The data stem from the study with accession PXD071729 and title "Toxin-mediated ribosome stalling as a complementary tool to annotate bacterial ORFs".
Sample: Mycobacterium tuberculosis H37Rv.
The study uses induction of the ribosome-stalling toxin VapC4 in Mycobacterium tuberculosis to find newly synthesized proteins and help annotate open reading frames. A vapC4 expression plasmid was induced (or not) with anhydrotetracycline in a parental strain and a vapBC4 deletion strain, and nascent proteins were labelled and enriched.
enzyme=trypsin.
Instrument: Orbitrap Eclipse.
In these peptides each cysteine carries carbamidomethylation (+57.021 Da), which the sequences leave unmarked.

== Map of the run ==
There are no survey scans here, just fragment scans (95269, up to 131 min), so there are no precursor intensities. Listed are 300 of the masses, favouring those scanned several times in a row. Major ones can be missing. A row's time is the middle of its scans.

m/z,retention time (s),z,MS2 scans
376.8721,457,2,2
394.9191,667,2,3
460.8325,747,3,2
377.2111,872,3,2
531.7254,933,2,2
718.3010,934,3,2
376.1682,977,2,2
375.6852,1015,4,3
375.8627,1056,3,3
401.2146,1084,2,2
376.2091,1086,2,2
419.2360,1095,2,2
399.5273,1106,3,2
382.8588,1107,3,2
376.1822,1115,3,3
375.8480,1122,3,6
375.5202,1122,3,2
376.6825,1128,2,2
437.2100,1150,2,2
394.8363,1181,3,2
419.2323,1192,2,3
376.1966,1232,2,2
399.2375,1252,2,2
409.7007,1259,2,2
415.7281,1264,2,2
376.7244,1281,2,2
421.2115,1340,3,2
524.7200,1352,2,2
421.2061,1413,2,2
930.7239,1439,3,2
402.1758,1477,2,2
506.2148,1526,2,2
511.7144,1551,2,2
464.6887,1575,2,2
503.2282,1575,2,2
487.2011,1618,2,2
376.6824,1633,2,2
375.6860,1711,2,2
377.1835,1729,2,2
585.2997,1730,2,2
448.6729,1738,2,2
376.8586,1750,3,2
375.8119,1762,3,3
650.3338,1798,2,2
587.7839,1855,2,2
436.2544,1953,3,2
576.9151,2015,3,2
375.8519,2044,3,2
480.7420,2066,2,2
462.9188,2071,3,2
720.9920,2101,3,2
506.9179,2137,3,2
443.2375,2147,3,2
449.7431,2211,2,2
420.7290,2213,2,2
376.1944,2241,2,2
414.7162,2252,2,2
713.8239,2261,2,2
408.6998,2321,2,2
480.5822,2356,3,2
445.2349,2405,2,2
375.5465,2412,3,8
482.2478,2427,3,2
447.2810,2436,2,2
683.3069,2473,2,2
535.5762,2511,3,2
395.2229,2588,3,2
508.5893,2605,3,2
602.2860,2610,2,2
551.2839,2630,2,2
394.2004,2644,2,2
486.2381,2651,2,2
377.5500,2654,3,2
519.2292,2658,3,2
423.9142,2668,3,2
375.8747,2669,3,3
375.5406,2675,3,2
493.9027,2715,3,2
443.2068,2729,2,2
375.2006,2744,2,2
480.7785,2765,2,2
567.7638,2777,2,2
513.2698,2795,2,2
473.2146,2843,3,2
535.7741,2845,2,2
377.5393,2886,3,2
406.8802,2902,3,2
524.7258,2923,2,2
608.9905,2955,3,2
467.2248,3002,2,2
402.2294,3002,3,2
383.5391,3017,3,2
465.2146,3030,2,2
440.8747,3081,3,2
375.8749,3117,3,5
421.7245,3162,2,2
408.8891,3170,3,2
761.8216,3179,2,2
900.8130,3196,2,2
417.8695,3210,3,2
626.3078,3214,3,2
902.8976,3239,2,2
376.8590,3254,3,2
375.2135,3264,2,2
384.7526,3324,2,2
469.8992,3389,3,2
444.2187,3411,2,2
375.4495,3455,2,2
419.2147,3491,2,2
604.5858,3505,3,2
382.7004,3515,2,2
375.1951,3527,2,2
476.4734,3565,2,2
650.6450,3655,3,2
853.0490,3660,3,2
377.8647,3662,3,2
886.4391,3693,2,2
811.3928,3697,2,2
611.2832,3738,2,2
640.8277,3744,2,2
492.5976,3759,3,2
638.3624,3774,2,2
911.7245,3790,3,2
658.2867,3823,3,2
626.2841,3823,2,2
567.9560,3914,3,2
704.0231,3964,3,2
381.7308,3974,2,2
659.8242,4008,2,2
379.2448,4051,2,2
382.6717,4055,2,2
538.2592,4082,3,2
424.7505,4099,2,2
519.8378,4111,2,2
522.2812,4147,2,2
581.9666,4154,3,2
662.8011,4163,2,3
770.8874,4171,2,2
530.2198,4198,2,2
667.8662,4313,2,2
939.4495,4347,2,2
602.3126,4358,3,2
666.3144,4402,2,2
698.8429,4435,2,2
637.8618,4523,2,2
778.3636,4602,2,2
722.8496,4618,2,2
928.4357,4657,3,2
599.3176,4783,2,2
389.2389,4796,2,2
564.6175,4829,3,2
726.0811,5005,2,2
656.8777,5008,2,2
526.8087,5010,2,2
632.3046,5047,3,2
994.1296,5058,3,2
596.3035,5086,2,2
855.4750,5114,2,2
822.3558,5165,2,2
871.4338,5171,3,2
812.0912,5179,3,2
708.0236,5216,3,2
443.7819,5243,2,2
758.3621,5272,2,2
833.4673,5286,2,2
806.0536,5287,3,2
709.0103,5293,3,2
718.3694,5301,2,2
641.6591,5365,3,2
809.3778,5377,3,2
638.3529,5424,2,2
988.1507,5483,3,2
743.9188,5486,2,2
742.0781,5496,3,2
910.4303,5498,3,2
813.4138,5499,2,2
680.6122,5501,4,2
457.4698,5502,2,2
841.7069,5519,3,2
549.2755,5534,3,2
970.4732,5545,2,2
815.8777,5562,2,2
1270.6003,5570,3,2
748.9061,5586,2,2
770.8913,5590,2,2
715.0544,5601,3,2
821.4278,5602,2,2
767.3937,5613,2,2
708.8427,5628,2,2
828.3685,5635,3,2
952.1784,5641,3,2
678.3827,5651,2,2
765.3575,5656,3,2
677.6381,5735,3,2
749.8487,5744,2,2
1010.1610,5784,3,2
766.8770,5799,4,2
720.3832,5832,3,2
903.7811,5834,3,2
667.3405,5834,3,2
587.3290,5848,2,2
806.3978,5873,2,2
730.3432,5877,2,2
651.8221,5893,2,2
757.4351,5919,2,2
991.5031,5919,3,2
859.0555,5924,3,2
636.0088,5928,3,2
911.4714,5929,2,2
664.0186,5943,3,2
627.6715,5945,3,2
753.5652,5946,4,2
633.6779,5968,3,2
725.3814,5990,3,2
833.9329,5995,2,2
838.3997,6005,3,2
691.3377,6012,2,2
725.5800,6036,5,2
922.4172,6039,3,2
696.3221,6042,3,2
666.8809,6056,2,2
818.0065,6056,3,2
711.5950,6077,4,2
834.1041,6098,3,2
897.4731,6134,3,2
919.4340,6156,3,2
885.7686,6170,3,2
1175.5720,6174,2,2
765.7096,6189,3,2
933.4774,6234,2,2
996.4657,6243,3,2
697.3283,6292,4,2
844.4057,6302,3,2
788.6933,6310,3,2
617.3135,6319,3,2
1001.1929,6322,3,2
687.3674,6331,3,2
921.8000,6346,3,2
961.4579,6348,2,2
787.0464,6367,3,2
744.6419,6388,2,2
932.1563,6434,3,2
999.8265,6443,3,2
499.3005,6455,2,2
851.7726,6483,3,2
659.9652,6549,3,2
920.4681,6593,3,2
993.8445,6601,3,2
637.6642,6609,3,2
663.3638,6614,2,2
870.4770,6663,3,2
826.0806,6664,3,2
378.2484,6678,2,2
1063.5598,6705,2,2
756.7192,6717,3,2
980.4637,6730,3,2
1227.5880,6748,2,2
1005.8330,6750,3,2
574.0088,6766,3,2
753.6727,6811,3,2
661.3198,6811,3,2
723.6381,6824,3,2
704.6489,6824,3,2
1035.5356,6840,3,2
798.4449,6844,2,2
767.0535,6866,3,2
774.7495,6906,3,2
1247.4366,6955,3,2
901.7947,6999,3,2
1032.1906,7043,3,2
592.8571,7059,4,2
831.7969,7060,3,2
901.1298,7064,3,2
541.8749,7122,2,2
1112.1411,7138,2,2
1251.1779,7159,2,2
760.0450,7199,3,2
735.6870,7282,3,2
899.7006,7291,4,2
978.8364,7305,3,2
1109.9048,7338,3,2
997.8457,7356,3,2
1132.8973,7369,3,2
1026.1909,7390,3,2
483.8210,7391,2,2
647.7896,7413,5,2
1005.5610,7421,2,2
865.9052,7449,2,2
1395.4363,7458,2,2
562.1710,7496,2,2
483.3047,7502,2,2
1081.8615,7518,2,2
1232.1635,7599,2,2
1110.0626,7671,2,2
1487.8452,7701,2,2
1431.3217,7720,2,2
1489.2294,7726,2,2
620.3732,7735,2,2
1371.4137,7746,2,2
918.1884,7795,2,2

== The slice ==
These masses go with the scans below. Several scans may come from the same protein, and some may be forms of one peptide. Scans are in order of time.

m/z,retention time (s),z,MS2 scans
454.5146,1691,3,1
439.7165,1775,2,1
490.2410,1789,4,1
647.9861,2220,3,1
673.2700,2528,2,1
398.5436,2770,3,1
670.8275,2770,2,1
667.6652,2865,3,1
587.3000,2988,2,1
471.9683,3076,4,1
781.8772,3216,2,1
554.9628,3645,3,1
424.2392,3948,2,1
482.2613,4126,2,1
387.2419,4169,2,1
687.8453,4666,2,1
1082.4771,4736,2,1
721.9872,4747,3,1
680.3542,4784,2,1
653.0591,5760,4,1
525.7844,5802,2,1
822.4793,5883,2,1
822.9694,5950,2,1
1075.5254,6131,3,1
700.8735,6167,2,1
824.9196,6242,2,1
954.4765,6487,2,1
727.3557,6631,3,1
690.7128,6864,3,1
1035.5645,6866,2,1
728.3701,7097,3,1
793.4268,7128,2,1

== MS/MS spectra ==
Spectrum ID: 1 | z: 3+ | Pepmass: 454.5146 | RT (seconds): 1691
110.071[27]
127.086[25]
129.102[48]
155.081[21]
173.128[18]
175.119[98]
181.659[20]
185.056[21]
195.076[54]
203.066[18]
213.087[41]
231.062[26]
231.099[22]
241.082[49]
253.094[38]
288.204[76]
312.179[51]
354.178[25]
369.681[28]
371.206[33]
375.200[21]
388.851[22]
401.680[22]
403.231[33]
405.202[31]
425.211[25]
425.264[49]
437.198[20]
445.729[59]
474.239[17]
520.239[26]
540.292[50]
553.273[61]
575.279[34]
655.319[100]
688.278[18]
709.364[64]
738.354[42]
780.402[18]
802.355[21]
Match: EEDDAM[Oxidation]DDLHR
ID confidence: 99%
Protein: Phosphate-specific transport system accessory protein PhoU homolog 2 (phoU2, P9WI95)
Identified fragments: immonium H 110.071 | y1 175.119 | a2 231.099 | b2-H2O 241.082 | y2 312.179 | y6-CH4SO(2+) 369.681 | y6(2+) 401.680 | y7-CH4SO(2+) 405.202 | y3 425.264 | y7(2+) 437.198 | y4 540.292 | y5 655.319 | y6-CH4SO 738.354 | y6 802.355

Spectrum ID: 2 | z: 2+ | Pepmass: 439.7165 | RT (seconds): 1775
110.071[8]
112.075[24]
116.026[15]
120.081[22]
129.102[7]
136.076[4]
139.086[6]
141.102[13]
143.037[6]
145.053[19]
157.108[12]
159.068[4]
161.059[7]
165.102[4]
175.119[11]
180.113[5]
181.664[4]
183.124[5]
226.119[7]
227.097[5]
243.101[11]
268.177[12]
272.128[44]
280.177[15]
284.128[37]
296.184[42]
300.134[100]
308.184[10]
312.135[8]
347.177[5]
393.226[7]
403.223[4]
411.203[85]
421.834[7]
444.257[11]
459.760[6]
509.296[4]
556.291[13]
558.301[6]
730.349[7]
Match: ANHYFAR
ID confidence: 90%
Protein: Probable conserved membrane protein (Rv0227c, P96409)
Identified fragments: immonium H 110.071 | immonium F 120.081 | immonium Y 136.076 | y1-H2O 157.108 | y1 175.119 | y5(2+) 347.177 | y3 393.226 | y4 556.291

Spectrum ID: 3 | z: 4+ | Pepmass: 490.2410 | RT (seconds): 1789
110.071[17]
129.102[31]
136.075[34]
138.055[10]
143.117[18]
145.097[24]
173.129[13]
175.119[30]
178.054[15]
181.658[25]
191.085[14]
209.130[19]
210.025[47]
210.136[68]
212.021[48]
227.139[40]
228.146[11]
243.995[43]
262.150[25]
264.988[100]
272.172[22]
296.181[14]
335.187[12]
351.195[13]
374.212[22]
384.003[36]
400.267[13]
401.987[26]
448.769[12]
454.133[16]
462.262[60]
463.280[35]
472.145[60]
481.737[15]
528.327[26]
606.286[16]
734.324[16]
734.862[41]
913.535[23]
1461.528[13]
Match: TAM[Oxidation]AVSDDTHTGGAVQKPR
ID confidence: 90%
Protein: Probable conserved membrane protein (Rv0227c, P96409)
Identified fragments: immonium H 110.071 | a2 145.097 | y1 175.119 | y2 272.172 | y3 400.267 | y4 528.327 | y14(2+) 734.862

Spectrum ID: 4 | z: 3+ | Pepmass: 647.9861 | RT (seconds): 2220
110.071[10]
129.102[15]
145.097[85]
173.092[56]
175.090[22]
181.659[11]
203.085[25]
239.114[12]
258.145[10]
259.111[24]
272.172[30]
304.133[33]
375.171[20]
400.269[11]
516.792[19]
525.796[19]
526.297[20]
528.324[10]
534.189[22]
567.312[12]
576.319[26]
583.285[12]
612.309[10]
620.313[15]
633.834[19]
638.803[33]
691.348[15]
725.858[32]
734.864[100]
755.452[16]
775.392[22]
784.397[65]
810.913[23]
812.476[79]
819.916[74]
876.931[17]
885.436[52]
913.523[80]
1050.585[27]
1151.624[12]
Compared with scan 3, the neutral mass is about 16.00 Da lighter. Recurring here: that scan's y2, y3, y4 and y14(2+).
Match: TAMAVSDDTHTGGAVQKPR
ID confidence: 99%
Protein: Probable conserved membrane protein (Rv0227c, P96409)
Identified fragments: immonium H 110.071 | a2 145.097 | b2 173.092 | internal AM-CO 175.090 | internal AM 203.085 | internal TH 239.114 | internal AVS 258.145 | y2 272.172 | b3 304.133 | b4 375.171 | y3 400.269 | y10-H2O(2+) 516.792 | y10(2+) 525.796 | y10(2+) iso1 526.297 | y4 528.324 | y11-H2O(2+) 567.312 | y11(2+) 576.319 | y12(2+) 633.834 | y13(2+) 691.348 | y14-H2O(2+) 725.858 | y14(2+) 734.864 | y7 755.452 | y15-H2O(2+) 775.392 | y15(2+) 784.397 | y16-H2O(2+) 810.913 | y8 812.476 | y16(2+) 819.916 | y17(2+) 885.436 | y9 913.523 | y10 1050.585 | y11 1151.624

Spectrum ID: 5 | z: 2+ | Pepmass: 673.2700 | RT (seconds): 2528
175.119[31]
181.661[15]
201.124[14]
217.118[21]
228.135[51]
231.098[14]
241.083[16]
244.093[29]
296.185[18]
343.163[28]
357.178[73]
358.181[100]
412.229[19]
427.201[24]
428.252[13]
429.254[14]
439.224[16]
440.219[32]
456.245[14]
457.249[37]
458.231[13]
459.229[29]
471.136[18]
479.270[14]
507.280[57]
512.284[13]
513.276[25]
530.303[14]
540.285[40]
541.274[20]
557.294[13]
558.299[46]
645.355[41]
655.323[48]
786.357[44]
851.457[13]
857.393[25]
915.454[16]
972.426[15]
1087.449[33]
Relative to scan 1, the neutral mass is about 16.00 Da lighter. Recurring here: that scan's y1 and y4. Moved by the same mass: scan 1's y6 to 786.357.
Match: EEDDAMDDLHR
ID confidence: 99%
Protein: Phosphate-specific transport system accessory protein PhoU homolog 2 (phoU2, P9WI95)
Identified fragments: y1 175.119 | a2 231.098 | b2-H2O 241.083 | b4-H2O 471.136 | y4 540.285 | y6 786.357 | y7 857.393 | y8 972.426 | y9 1087.449

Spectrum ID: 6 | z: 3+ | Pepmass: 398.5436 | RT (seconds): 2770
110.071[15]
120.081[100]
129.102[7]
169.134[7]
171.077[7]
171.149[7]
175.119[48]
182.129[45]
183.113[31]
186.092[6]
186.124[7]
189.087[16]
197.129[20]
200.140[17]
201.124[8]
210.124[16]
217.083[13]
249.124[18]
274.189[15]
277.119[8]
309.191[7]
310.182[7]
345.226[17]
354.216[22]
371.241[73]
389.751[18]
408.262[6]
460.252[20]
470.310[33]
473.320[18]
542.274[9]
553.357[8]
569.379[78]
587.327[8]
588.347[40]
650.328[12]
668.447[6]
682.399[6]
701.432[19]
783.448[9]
Match: FESEIDAVRK
ID confidence: 90%
Protein: Uncharacterized protein Rv2229c (Rv2229c, P9WLH3)
Identified fragments: immonium F 120.081 | y1-H2O 129.102 | a2 249.124 | b2 277.119 | y4 473.320 | y5 588.347 | y6 701.432

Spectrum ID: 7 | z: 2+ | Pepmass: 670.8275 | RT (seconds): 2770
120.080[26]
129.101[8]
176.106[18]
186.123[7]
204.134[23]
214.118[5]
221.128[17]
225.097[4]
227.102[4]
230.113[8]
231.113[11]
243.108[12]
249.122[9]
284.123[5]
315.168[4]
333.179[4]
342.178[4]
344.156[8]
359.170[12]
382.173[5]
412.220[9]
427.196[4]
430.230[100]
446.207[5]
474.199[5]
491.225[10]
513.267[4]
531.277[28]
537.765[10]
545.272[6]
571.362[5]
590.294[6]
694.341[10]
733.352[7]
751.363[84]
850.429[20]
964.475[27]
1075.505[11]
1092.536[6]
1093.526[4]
Match: FTQNVGYTPEGK
ID confidence: 99%
Protein: Probable conserved membrane protein (Rv0227c, P96409)
Identified fragments: immonium F 120.080 | y1-H2O 129.101 | y2-H2O 186.123 | y2 204.134 | internal NV 214.118 | a2 221.128 | internal PE 227.102 | internal TQ 230.113 | b2-H2O 231.113 | internal QN 243.108 | b2 249.122 | internal PEG 284.123 | y3-H2O 315.168 | y3 333.179 | internal QNV 342.178 | internal TQN 344.156 | b3-H2O 359.170 | y4-H2O 412.220 | y4 430.230 | b4-NH3 474.199 | b4 491.225 | y5-H2O 513.267 | y5 531.277 | y10-H2O(2+) 537.765 | b5 590.294 | y6 694.341 | y7-H2O 733.352 | y7 751.363 | y8 850.429 | y9 964.475 | y10-NH3 1075.505 | y10 1092.536

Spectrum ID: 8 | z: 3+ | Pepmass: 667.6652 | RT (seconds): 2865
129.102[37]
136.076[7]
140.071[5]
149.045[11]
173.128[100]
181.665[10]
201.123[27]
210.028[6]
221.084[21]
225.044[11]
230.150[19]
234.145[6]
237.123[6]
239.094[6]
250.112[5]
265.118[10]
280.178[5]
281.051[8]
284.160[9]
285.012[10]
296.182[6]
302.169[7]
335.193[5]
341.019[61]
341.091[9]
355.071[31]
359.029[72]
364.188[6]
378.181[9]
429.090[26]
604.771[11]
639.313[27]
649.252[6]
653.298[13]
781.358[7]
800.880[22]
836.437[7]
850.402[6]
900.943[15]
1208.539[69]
Match: TVTVYTKPACVQCSATSK
ID confidence: 90%
Protein: Glutaredoxin-like protein NrdH (nrdH, I6YB06)
Identified fragments: y1-H2O 129.102 | immonium Y 136.076 | a2 173.128 | b2 201.123 | internal TK 230.150 | y2 234.145 | internal YT-CO 237.123 | internal YT 265.118 | b3-H2O 284.160 | b3 302.169 | y3 335.193 | internal TVY 364.188 | y11(2+) 604.771 | y6 653.298 | y7 781.358 | y14(2+) 800.880 | y15(2+) 850.402 | y16(2+) 900.943 | y11 1208.539

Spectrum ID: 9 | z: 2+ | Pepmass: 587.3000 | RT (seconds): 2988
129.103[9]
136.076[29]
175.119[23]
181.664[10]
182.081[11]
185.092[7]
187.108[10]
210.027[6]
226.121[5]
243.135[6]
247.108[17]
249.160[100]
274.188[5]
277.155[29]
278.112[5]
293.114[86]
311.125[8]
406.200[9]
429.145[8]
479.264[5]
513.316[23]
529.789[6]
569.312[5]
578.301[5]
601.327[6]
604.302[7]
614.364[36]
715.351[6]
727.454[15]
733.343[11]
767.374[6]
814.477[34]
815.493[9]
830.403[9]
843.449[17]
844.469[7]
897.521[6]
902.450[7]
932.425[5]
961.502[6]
Match: DPM[Oxidation]SITPAAVR
ID confidence: 99%
Protein: Phthiodiolone/phenolphthiodiolone dimycocerosates ketoreductase (Rv2951c, P9WIB7) (or a close relative)
Identified fragments: y1 175.119 | a2 185.092 | y2 274.188 | b4-H2O 429.145 | y5 513.316 | y10(2+) 529.789 | precursor-H2O(2+) 578.301 | y6 614.364 | y7 727.454 | y8 814.477 | y9-CH4SO 897.521

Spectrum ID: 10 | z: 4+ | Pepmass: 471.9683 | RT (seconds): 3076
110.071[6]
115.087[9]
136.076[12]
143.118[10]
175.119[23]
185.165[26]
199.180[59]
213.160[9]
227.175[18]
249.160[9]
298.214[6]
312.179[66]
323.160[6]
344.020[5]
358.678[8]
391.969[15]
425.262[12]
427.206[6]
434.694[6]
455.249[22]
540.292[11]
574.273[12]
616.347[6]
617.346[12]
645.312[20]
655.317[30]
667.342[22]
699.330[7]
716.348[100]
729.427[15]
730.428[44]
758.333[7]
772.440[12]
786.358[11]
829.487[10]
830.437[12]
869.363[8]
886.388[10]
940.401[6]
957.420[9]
Against scan 5, this peptide measures about 539.32 Da heavier. Recurring here: scan 5's y1, y4 and y6.
Match: AAQIREEDDAMDDLHR
ID confidence: 90%
Protein: Phosphate-specific transport system accessory protein PhoU homolog 2 (phoU2, P9WI95)
Identified fragments: immonium H 110.071 | a2 115.087 | y1 175.119 | y2 312.179 | y3 425.262 | y4 540.292 | y5 655.317 | y6 786.358
Likely co-fragmented peptide: LIAAFDHR/2 at m/z 471.76, with b2 227.175 | b3 298.214 | y3 427.206 | y4 574.273 | y5 645.312 | y6 716.348

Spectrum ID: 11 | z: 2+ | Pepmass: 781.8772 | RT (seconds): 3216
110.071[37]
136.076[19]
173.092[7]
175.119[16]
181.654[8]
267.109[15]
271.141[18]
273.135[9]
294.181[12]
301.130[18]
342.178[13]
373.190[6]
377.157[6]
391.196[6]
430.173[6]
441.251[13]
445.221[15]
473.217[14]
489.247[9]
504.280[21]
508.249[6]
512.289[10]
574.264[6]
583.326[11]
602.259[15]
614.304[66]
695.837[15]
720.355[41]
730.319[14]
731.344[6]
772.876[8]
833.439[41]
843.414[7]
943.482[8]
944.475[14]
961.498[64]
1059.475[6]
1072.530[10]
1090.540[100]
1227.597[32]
Match: TAYHEQLSELSER
ID confidence: 99%
Protein: Phosphate-specific transport system accessory protein PhoU homolog 2 (phoU2, P9WI95)
Identified fragments: immonium H 110.071 | immonium Y 136.076 | b2 173.092 | y1 175.119 | internal HE 267.109 | internal YH-CO 273.135 | internal YH 301.130 | y3 391.196 | internal YHE 430.173 | a4 445.221 | b4 473.217 | y4 504.280 | internal HEQL 508.249 | a5 574.264 | b5 602.259 | y10(2+) 614.304 | y11(2+) 695.837 | y6 720.355 | b6 730.319 | precursor-H2O(2+) 772.876 | y7 833.439 | y8-H2O 943.482 | y8-NH3 944.475 | y8 961.498 | b9 1059.475 | y9-H2O 1072.530 | y9 1090.540 | y10 1227.597

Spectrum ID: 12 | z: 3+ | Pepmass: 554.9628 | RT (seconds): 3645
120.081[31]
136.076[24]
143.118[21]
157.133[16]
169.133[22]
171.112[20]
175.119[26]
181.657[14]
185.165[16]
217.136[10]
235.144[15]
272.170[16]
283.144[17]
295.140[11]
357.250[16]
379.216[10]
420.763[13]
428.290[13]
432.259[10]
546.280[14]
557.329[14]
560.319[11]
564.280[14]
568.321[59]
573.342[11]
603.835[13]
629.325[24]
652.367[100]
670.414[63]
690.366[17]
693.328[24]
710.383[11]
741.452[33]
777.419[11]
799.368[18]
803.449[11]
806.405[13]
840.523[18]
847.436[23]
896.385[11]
Match: no peptide assigned

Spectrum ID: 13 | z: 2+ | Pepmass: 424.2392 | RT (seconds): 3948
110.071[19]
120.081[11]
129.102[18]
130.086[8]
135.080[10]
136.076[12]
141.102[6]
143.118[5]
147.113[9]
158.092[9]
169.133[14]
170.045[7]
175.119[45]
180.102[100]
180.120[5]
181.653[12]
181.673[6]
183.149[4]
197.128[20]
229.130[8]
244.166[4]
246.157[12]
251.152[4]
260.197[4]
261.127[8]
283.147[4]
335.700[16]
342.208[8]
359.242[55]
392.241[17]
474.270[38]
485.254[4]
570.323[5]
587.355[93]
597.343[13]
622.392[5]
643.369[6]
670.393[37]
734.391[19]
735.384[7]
Match: LM[Oxidation]LDIAR
ID confidence: 99%
Protein: Conserved protein similar to jag protein (Rv3920c, O53598)
Identified fragments: y1-NH3 158.092 | y1 175.119 | b2-CH4SO 197.128 | y2-NH3 229.130 | y2 246.157 | b2 261.127 | y3 359.242 | precursor-CH4SO(2+) 392.241 | y4 474.270 | y5-NH3 570.323 | y5 587.355 | y6-CH4SO 670.393 | y6 734.391

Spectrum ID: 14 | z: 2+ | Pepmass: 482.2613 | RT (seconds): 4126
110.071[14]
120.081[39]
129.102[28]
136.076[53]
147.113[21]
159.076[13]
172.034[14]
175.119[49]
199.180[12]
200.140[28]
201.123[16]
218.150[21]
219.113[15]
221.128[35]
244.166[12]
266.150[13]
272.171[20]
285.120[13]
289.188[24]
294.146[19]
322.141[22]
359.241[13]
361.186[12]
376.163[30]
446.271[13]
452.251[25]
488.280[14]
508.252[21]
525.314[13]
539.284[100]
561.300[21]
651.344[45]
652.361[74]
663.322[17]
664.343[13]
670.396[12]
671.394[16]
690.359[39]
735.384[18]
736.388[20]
Match: [Gln->pyro-Glu]-QTVLSYAAK
ID confidence: 99%
Protein: Phthiodiolone/phenolphthiodiolone dimycocerosates ketoreductase (Rv2951c, P9WIB7) (or a close relative)
Identified fragments: y1-H2O 129.102 | immonium Y 136.076 | y1 147.113 | y2-H2O 200.140 | y2-NH3 201.123 | y2 218.150 | y3 289.188 | b3-H2O 294.146 | internal SYA 322.141 | y4 452.251 | y5 539.284 | y6 652.361

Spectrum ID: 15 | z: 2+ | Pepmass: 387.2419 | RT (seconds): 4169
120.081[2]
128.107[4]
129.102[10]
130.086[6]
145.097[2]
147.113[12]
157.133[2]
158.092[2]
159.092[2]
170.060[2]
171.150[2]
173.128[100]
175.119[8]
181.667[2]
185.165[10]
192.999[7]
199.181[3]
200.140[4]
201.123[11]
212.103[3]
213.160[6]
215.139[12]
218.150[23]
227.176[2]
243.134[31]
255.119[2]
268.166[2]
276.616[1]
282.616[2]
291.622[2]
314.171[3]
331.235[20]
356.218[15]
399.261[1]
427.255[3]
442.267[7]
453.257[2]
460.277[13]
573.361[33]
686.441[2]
Match: SLLELAK
ID confidence: 99%
Protein: Uncharacterized protein Rv2229c (Rv2229c, P9WLH3)
Identified fragments: y1-H2O 129.102 | y1-NH3 130.086 | y1 147.113 | a2 173.128 | internal LL-CO 199.181 | y2-H2O 200.140 | b2 201.123 | internal LE-CO 215.139 | y2 218.150 | internal LL 227.176 | internal LE 243.134 | internal ELA 314.171 | y3 331.235 | internal LLE 356.218 | internal LELA 427.255 | y4-H2O 442.267 | y4 460.277 | y5 573.361 | y6 686.441

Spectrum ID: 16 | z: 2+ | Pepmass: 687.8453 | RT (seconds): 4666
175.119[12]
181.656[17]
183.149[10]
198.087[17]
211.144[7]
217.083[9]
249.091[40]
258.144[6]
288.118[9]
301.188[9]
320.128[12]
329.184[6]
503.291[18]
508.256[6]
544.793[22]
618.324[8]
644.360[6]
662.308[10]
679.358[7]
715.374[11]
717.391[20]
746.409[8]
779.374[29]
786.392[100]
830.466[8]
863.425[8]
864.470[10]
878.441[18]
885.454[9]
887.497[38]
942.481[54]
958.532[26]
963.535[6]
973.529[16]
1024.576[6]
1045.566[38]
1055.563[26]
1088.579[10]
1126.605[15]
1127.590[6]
Match: M[Oxidation]TALGVPGEAWAR
ID confidence: 99%
Protein: Phthiodiolone/phenolphthiodiolone dimycocerosates ketoreductase (Rv2951c, P9WIB7) (or a close relative)
Identified fragments: y1 175.119 | b2 249.091 | b3 320.128 | y7 786.392 | y8 885.454 | y9 942.481 | y10 1055.563 | y11 1126.605

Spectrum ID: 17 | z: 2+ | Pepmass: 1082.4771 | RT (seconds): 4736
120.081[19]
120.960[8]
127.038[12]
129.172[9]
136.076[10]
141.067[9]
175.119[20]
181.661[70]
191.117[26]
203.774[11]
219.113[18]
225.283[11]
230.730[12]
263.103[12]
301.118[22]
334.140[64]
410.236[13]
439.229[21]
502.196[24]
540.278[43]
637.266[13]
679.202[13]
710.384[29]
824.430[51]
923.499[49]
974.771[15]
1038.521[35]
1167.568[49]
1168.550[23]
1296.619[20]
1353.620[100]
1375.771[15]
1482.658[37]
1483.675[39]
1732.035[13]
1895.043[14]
Match: AFDANYEGEEDVNGLTTYR
ID confidence: 99%
Protein: Probable conserved membrane protein (Rv0227c, P96409)
Identified fragments: immonium F 120.081 | immonium Y 136.076 | y1 175.119 | a2 191.117 | b2 219.113 | internal FD 263.103 | b3 334.140 | y3 439.229 | b5-NH3 502.196 | y4 540.278 | y6 710.384 | y7 824.430 | y8 923.499 | y9 1038.521 | y10 1167.568 | y11 1296.619 | y12 1353.620 | y13 1482.658

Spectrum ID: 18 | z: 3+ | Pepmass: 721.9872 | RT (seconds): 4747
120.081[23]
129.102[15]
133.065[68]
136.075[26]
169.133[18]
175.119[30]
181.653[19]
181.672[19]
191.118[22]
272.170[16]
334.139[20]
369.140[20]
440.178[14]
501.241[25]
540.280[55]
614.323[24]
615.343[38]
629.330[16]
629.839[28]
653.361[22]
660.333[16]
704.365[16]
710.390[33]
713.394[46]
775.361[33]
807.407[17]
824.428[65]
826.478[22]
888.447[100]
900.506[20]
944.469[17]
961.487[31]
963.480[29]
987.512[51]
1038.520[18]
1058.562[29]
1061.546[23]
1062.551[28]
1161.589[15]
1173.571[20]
The same neutral mass as scan 17, at another charge and at about the same time. Recurring here: scan 17's b3, y1, y4, y6, y7 and y9.
Match: AFDANYEGEEDVNGLTTYR
ID confidence: 90%
Protein: Probable conserved membrane protein (Rv0227c, P96409)
Identified fragments: immonium F 120.081 | immonium Y 136.075 | y1 175.119 | a2 191.118 | b3 334.139 | y4 540.280 | y5 653.361 | y6 710.390 | y7 824.428 | y9 1038.520

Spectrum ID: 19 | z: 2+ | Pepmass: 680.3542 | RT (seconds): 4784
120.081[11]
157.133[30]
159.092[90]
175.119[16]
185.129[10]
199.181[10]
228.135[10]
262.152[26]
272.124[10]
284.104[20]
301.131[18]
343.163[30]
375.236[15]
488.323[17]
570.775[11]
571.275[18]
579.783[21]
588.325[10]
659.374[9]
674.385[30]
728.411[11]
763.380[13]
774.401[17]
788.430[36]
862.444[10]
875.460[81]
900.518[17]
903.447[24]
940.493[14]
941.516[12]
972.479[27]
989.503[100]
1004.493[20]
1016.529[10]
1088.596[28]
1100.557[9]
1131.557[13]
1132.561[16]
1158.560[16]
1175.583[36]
Match: ALWNSNGELISR
ID confidence: 99%
Protein: Phthiodiolone/phenolphthiodiolone dimycocerosates ketoreductase (Rv2951c, P9WIB7) (or a close relative)
Identified fragments: a2 157.133 | immonium W 159.092 | y1 175.119 | b2 185.129 | y2 262.152 | internal WN 301.131 | y3 375.236 | y4 488.323 | y10-NH3(2+) 579.783 | y6 674.385 | y7 788.430 | y8 875.460 | y9-NH3 972.479 | y9 989.503 | y10-NH3 1158.560 | y10 1175.583

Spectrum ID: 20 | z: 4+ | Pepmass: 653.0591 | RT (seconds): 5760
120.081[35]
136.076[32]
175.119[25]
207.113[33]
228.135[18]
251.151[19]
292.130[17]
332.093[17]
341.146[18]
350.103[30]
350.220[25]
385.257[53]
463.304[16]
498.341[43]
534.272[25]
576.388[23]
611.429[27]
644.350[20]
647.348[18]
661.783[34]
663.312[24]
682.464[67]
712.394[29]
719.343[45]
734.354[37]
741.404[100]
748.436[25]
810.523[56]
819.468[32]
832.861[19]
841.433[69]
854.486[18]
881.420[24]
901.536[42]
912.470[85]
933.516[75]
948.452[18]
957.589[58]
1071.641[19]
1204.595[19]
Match: HGVEHPMGADFSGVQDIIPQTMDK
ID confidence: 60%
Protein: Phthiodiolone/phenolphthiodiolone dimycocerosates ketoreductase (Rv2951c, P9WIB7) (or a close relative), if the peptide is right
Identified fragments: immonium F 120.081 | b13(2+) 661.783 | b19(3+) 663.312 | y6 719.343 | b16(2+) 832.861
Likely co-fragmented peptide: DSM[Oxidation]FQAILPLR/2 at m/z 653.84, with y1 175.119 | b3 350.103 | y3 385.257 | y4 498.341 | y6 682.464 | y7 810.523 | y8 957.589

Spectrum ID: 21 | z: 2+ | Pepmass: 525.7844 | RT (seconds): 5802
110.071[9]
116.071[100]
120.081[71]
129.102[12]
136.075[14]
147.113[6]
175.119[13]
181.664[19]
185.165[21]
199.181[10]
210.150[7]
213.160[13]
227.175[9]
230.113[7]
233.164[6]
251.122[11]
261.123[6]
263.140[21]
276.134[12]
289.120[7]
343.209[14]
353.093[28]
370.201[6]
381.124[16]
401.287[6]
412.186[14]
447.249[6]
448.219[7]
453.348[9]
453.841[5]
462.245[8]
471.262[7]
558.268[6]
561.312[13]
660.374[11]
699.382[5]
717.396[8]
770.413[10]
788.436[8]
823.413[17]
Match: VIFQATGAFP
ID confidence: 99%
Protein: Phosphate-specific transport system accessory protein PhoU homolog 2 (phoU2, P9WI95)
Identified fragments: y1 116.071 | immonium F 120.081 | a2 185.165 | b2 213.160 | internal ATG 230.113 | y2 263.140 | internal FQ 276.134 | internal FQAT 448.219 | b4-NH3 471.262 | b6 660.374 | b7-H2O 699.382 | b7 717.396 | b8-H2O 770.413 | b8 788.436

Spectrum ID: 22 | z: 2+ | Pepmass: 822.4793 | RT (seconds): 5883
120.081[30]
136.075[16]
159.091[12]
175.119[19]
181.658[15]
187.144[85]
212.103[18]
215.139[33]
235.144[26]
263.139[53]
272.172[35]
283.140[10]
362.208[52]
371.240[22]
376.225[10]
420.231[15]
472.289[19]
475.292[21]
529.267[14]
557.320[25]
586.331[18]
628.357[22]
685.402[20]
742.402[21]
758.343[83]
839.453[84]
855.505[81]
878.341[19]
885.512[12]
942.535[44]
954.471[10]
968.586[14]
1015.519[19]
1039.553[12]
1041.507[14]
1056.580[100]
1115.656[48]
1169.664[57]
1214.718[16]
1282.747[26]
Match: YVVLINGSLVNPSLR
ID confidence: 99%
Protein: Phthiodiolone/phenolphthiodiolone dimycocerosates ketoreductase (Rv2951c, P9WIB7) (or a close relative)
Identified fragments: immonium Y 136.075 | y1 175.119 | internal NP 212.103 | a2 235.144 | b2 263.139 | b3 362.208 | y4 472.289 | b4 475.292 | y5 586.331 | y6 685.402 | y8 885.512 | y9 942.535 | y10-NH3 1039.553 | y10 1056.580 | y11 1169.664 | y12 1282.747
Likely co-fragmented peptide: TLLGEADTAEHGHDDEYDEFSDPNAWVPR/4 at m/z 822.36, with b2 215.139 | y2 272.172 | y3 371.240 | y4 557.320 | y5 628.357 | y6 742.402 | y7 839.453 | y9 1041.507

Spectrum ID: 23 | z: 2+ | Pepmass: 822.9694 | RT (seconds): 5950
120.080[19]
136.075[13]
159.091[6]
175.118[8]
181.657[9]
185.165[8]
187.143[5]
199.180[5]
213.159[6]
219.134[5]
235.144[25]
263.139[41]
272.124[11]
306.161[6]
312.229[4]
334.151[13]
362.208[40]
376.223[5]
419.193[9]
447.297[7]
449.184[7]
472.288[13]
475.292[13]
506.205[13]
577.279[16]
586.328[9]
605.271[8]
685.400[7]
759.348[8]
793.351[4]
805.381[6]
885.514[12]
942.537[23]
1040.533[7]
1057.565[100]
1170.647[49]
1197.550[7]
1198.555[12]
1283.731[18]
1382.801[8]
Compared with scan 22, the neutral mass is about 0.98 Da heavier. Recurring here: that scan's b3, b4, y1, y4, y5, y6, y8 and y9. Shifted by that mass: scan 22's y10 to 1057.565, y11 to 1170.647, y12 to 1283.731.
Match: YVVLIN[Deamidated]GSLVNPSLR
ID confidence: 99%
Protein: Phthiodiolone/phenolphthiodiolone dimycocerosates ketoreductase (Rv2951c, P9WIB7) (or a close relative)
Identified fragments: immonium Y 136.075 | y1 175.118 | internal VL-CO 185.165 | internal VL 213.159 | a2 235.144 | b2 263.139 | internal VVL 312.229 | b3 362.208 | a4 447.297 | y4 472.288 | b4 475.292 | y5 586.328 | y6 685.400 | y8 885.514 | y9 942.537 | y10-NH3 1040.533 | y10 1057.565 | y11 1170.647 | y12 1283.731 | y13 1382.801

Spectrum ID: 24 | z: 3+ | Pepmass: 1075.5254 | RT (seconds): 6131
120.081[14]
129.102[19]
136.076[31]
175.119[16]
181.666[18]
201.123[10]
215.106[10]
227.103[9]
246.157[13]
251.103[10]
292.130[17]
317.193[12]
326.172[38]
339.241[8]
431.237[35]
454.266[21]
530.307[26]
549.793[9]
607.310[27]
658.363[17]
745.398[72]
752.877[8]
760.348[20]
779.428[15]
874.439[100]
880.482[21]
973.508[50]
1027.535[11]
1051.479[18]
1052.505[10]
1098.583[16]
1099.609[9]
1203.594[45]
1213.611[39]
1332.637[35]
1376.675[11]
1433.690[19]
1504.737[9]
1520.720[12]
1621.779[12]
Match: DPLKPEVTFADYQVTSTEETVESQVNAAR
ID confidence: 99%
Protein: Probable conserved membrane protein (Rv0227c, P96409)
Identified fragments: immonium F 120.081 | immonium Y 136.076 | y1 175.119 | internal VT 201.123 | internal PE 227.103 | y2 246.157 | internal YQ 292.130 | y3 317.193 | b3 326.172 | internal PLK 339.241 | y4 431.237 | b4 454.266 | y5 530.307 | b10(2+) 549.793 | b11(2+) 607.310 | y6 658.363 | y7 745.398 | b13(2+) 752.877 | b7 779.428 | y8 874.439 | b8 880.482 | y9 973.508 | b10 1098.583 | y11 1203.594 | b11 1213.611 | y12 1332.637 | b12 1376.675 | y13 1433.690 | b13 1504.737 | y14 1520.720 | y15 1621.779

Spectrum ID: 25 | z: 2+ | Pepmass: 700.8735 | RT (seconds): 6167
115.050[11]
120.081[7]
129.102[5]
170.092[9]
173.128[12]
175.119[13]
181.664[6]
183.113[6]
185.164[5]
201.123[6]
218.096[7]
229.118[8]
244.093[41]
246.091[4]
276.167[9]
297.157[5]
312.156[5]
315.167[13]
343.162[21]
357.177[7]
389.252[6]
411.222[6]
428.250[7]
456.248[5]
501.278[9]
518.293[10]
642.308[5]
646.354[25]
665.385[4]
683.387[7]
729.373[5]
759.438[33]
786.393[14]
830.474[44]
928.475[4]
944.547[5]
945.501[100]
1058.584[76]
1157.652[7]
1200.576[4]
Match: GGEVLDALQELTR
ID confidence: 99%
Protein: Conserved protein similar to jag protein (Rv3920c, O53598)
Identified fragments: b2 115.050 | y1 175.119 | internal EV-CO 201.123 | internal EV 229.118 | b3 244.093 | y2 276.167 | a4 315.167 | b4 343.162 | y3 389.252 | a5 428.250 | b5 456.248 | y4 518.293 | b7 642.308 | y5 646.354 | y6 759.438 | y7 830.474 | y8-NH3 928.475 | y8 945.501 | y9 1058.584 | y10 1157.652

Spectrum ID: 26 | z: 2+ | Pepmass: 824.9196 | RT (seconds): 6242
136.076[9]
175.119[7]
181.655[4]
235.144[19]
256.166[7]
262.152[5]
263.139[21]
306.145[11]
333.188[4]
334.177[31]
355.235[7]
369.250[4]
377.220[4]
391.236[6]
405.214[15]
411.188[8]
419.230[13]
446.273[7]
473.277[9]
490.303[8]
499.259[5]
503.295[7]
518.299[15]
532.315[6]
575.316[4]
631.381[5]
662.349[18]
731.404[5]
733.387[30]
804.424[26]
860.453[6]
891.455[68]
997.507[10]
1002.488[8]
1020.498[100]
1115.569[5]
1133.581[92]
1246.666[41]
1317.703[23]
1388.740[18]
Match: [Gln->pyro-Glu]-QLADLQHELDSLQR
ID confidence: 90%
Protein: Uncharacterized protein Rv2229c (Rv2229c, P9WLH3)
Identified fragments: y1 175.119 | b4 411.188 | y8(2+) 499.259 | y4 503.295 | y6 731.404 | y7 860.453 | y8 997.507

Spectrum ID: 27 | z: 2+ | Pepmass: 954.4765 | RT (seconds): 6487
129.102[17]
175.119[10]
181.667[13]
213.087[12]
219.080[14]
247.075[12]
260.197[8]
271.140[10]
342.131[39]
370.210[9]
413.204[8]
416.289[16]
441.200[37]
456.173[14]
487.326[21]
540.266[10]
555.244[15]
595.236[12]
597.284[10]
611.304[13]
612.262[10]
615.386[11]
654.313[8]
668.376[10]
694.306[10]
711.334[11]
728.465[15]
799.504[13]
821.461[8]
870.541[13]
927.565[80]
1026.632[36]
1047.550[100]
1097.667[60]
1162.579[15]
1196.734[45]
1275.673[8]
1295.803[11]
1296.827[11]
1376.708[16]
Match: DMLTATLDPELAGLYER
ID confidence: 90%
Protein: Uncharacterized protein Rv2229c (Rv2229c, P9WLH3)
Identified fragments: y1 175.119 | a2 219.080 | b2 247.075 | internal DPE 342.131 | y7 821.461 | y9 1047.550 | y10 1162.579 | y11 1275.673 | y12 1376.708

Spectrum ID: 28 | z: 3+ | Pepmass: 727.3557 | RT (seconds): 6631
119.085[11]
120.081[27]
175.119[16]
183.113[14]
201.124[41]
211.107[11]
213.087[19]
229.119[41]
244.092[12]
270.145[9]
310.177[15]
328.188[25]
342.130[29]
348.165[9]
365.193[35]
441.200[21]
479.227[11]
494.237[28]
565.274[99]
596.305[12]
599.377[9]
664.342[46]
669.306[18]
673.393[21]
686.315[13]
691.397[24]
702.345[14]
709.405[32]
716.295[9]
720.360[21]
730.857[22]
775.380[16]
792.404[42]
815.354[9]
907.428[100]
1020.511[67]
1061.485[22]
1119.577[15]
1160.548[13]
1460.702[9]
Match: EVVFSGTPDEVIDQVAEW[Trp->Kynurenin]R
ID confidence: 90%
Protein: Phthiodiolone/phenolphthiodiolone dimycocerosates ketoreductase (Rv2951c, P9WIB7) (or a close relative)
Identified fragments: immonium F 120.081 | y1 175.119 | a2 201.124 | b2-H2O 211.107 | internal PD 213.087 | b2 229.119 | internal DQ 244.092 | b3-H2O 310.177 | b3 328.188 | internal PDE 342.130 | y2-NH3 348.165 | y2 365.193 | internal PDEV 441.200 | y3 494.237 | y4 565.274 | y5 664.342 | internal PDEVID 669.306 | b7-H2O 702.345 | b7 720.360 | y12(2+) 730.857 | y6-NH3 775.380 | y6 792.404 | y7 907.428 | y8 1020.511 | b10 1061.485 | y9 1119.577 | b11 1160.548 | y12 1460.702

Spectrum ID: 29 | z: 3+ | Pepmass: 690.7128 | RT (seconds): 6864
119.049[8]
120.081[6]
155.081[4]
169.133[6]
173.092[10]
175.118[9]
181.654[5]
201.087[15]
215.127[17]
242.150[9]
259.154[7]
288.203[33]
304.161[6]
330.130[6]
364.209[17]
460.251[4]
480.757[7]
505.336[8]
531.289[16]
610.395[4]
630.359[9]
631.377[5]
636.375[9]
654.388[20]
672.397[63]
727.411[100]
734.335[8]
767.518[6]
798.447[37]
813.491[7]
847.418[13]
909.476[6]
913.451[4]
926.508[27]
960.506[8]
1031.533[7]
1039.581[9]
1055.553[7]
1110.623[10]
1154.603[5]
Match: AEESAFVLLALQAPVAGDLR
ID confidence: 99%
Protein: Phosphate-specific transport system accessory protein PhoU homolog 2 (phoU2, P9WI95)
Identified fragments: immonium F 120.081 | a2 173.092 | y1 175.118 | b2 201.087 | internal LQ 242.150 | y2 288.203 | b3 330.130 | y7(2+) 364.209 | y4 460.251 | y5 531.289 | y6 630.359 | y7 727.411 | b7 734.335 | y8 798.447 | b8 847.418 | y9-NH3 909.476 | y9 926.508 | b9 960.506 | b10 1031.533 | y10 1039.581 | y11 1110.623

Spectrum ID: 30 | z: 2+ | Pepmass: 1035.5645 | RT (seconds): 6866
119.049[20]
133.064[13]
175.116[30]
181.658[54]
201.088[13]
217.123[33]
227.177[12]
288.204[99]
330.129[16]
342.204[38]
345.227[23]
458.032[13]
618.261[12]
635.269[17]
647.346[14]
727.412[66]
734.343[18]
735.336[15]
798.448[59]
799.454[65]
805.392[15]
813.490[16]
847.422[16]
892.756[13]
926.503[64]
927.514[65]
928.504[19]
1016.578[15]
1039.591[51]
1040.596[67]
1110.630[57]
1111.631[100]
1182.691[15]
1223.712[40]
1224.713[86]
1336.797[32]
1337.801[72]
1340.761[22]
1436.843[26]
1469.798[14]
The same neutral mass as scan 29, at another charge and at about the same time. Shared peaks include scan 29's b7, b8, y2, y7, y8, y9, y10 and y11.
Match: AEESAFVLLALQAPVAGDLR
ID confidence: 99%
Protein: Phosphate-specific transport system accessory protein PhoU homolog 2 (phoU2, P9WI95)
Identified fragments: b2 201.088 | internal LL 227.177 | y2 288.204 | b3 330.129 | b6 635.269 | y7 727.412 | b7 734.343 | y8 798.448 | b8 847.422 | y9 926.503 | y9 iso1 927.514 | y10 1039.591 | y11 1110.630 | y12 1223.712 | y13 1336.797

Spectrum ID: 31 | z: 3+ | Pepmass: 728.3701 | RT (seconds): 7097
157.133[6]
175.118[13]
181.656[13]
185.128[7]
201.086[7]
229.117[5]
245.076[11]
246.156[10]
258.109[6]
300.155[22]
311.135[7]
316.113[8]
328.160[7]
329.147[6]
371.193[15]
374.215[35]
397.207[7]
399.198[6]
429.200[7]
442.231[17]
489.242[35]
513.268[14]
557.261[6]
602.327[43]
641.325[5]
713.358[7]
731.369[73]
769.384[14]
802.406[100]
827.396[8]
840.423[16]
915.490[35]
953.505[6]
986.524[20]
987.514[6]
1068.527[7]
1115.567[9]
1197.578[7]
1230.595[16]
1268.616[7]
Match: ADLAAAQQALDEALAEIDQAR
ID confidence: 99%
Protein: Uncharacterized protein Rv2229c (Rv2229c, P9WLH3)
Identified fragments: internal LA-CO 157.133 | y1 175.118 | internal LA 185.128 | internal EA 201.086 | internal DL 229.117 | internal DE 245.076 | y2 246.156 | b3 300.155 | internal DEA 316.113 | internal AQQ 328.160 | b4 371.193 | y3 374.215 | internal AAQQ 399.198 | internal ALDE 429.200 | b5 442.231 | y4 489.242 | b6 513.268 | y5 602.327 | b7 641.325 | y6-H2O 713.358 | y6 731.369 | b8 769.384 | y7 802.406 | b9 840.423 | y8 915.490 | b10 953.505 | y9 986.524 | b11 1068.527 | y10 1115.567 | b12 1197.578 | y11 1230.595 | b13 1268.616

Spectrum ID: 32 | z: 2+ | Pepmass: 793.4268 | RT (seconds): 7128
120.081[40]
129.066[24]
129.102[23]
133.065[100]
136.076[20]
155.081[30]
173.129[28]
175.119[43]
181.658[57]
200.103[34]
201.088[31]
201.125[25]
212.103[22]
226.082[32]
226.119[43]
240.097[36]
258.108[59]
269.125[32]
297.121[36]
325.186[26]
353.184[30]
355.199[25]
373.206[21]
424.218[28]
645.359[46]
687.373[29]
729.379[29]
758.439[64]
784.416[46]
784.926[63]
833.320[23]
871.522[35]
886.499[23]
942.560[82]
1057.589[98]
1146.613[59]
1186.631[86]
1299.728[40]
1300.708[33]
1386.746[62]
Match: QASLEDALLEVLER
ID confidence: 99%
Protein: Uncharacterized protein Rv2229c (Rv2229c, P9WLH3)
Identified fragments: internal SL-CO 173.129 | y1 175.119 | b2 200.103 | internal SL 201.125 | b3-H2O 269.125 | y5 645.359 | y6 758.439 | precursor-H2O(2+) 784.416 | y7 871.522 | y8 942.560 | y9 1057.589 | y10 1186.631 | y11 1299.728 | y12 1386.746

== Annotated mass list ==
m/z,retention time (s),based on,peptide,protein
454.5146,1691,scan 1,EEDDAM[Oxidation]DDLHR,phoU2
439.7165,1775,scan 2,ANHYFAR,Probable conserved membrane protein (P96409)
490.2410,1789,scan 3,TAM[Oxidation]AVSDDTHTGGAVQKPR,Probable conserved membrane protein (P96409)
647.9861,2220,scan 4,TAMAVSDDTHTGGAVQKPR,Probable conserved membrane protein (P96409)
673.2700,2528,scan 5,EEDDAMDDLHR,phoU2
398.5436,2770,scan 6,FESEIDAVRK,Rv2229c
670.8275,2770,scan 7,FTQNVGYTPEGK,Probable conserved membrane protein (P96409)
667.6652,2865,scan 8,TVTVYTKPACVQCSATSK,nrdH
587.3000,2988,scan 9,DPM[Oxidation]SITPAAVR,Rv2951c (or a close relative)
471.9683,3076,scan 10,AAQIREEDDAMDDLHR,phoU2
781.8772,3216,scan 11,TAYHEQLSELSER,phoU2
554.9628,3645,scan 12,unknown,-
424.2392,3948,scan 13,LM[Oxidation]LDIAR,Conserved protein similar to jag protein (O53598)
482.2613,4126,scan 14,[Gln->pyro-Glu]-QTVLSYAAK,Rv2951c (or a close relative)
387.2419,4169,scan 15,SLLELAK,Rv2229c
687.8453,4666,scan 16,M[Oxidation]TALGVPGEAWAR,Rv2951c (or a close relative)
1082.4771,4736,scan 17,AFDANYEGEEDVNGLTTYR,Probable conserved membrane protein (P96409)
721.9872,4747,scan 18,AFDANYEGEEDVNGLTTYR,Probable conserved membrane protein (P96409)
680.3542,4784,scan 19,ALWNSNGELISR,Rv2951c (or a close relative)
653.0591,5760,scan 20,HGVEHPMGADFSGVQDIIPQTMDK (uncertain),"Rv2951c (or a close relative), if the peptide is right"
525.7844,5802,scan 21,VIFQATGAFP,phoU2
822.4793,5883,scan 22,YVVLINGSLVNPSLR,Rv2951c (or a close relative)
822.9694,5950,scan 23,YVVLIN[Deamidated]GSLVNPSLR,Rv2951c (or a close relative)
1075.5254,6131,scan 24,DPLKPEVTFADYQVTSTEETVESQVNAAR,Probable conserved membrane protein (P96409)
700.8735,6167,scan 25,GGEVLDALQELTR,Conserved protein similar to jag protein (O53598)
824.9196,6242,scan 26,[Gln->pyro-Glu]-QLADLQHELDSLQR,Rv2229c
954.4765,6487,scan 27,DMLTATLDPELAGLYER,Rv2229c
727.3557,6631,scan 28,EVVFSGTPDEVIDQVAEW[Trp->Kynurenin]R,Rv2951c (or a close relative)
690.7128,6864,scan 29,AEESAFVLLALQAPVAGDLR,phoU2
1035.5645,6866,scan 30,AEESAFVLLALQAPVAGDLR,phoU2
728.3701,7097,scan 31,ADLAAAQQALDEALAEIDQAR,Rv2229c
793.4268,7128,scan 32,QASLEDALLEVLER,Rv2229c

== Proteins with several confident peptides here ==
- Scans 1, 5, 10, 11, 21, 29 and 30: 5 peptides of Phosphate-specific transport system accessory protein PhoU homolog 2 (phoU2, P9WI95). These scans cover residues 3-15, 59-78, 147-162 and 204-213 of its 213 residues.
- Scans 2, 3, 4, 7, 17, 18 and 24: 5 peptides of Probable conserved membrane protein (Rv0227c, P96409). These scans cover residues 119-137, 178-208 and 272-307 of its 421 residues.
- Scans 6, 15, 26, 27, 31 and 32: 6 peptides of Uncharacterized protein Rv2229c (Rv2229c, P9WLH3). These scans cover residues 10-16, 68-77, 95-108, 110-123, 143-163 and 171-187 of its 245 residues.
- Scans 9, 14, 16, 19, 22, 23 and 28: 6 peptides of Phthiodiolone/phenolphthiodiolone dimycocerosates ketoreductase (Rv2951c, P9WIB7). These scans cover residues 156-167, 239-249, 271-283, 308-316, 324-342 and 348-362 of its 381 residues. Each could also come from a close relative. Scan 20 may belong here too.
- Scans 13 and 25: 2 peptides of Conserved protein similar to jag protein (Rv3920c, O53598). These scans cover residues 88-100 and 113-119 of its 187 residues.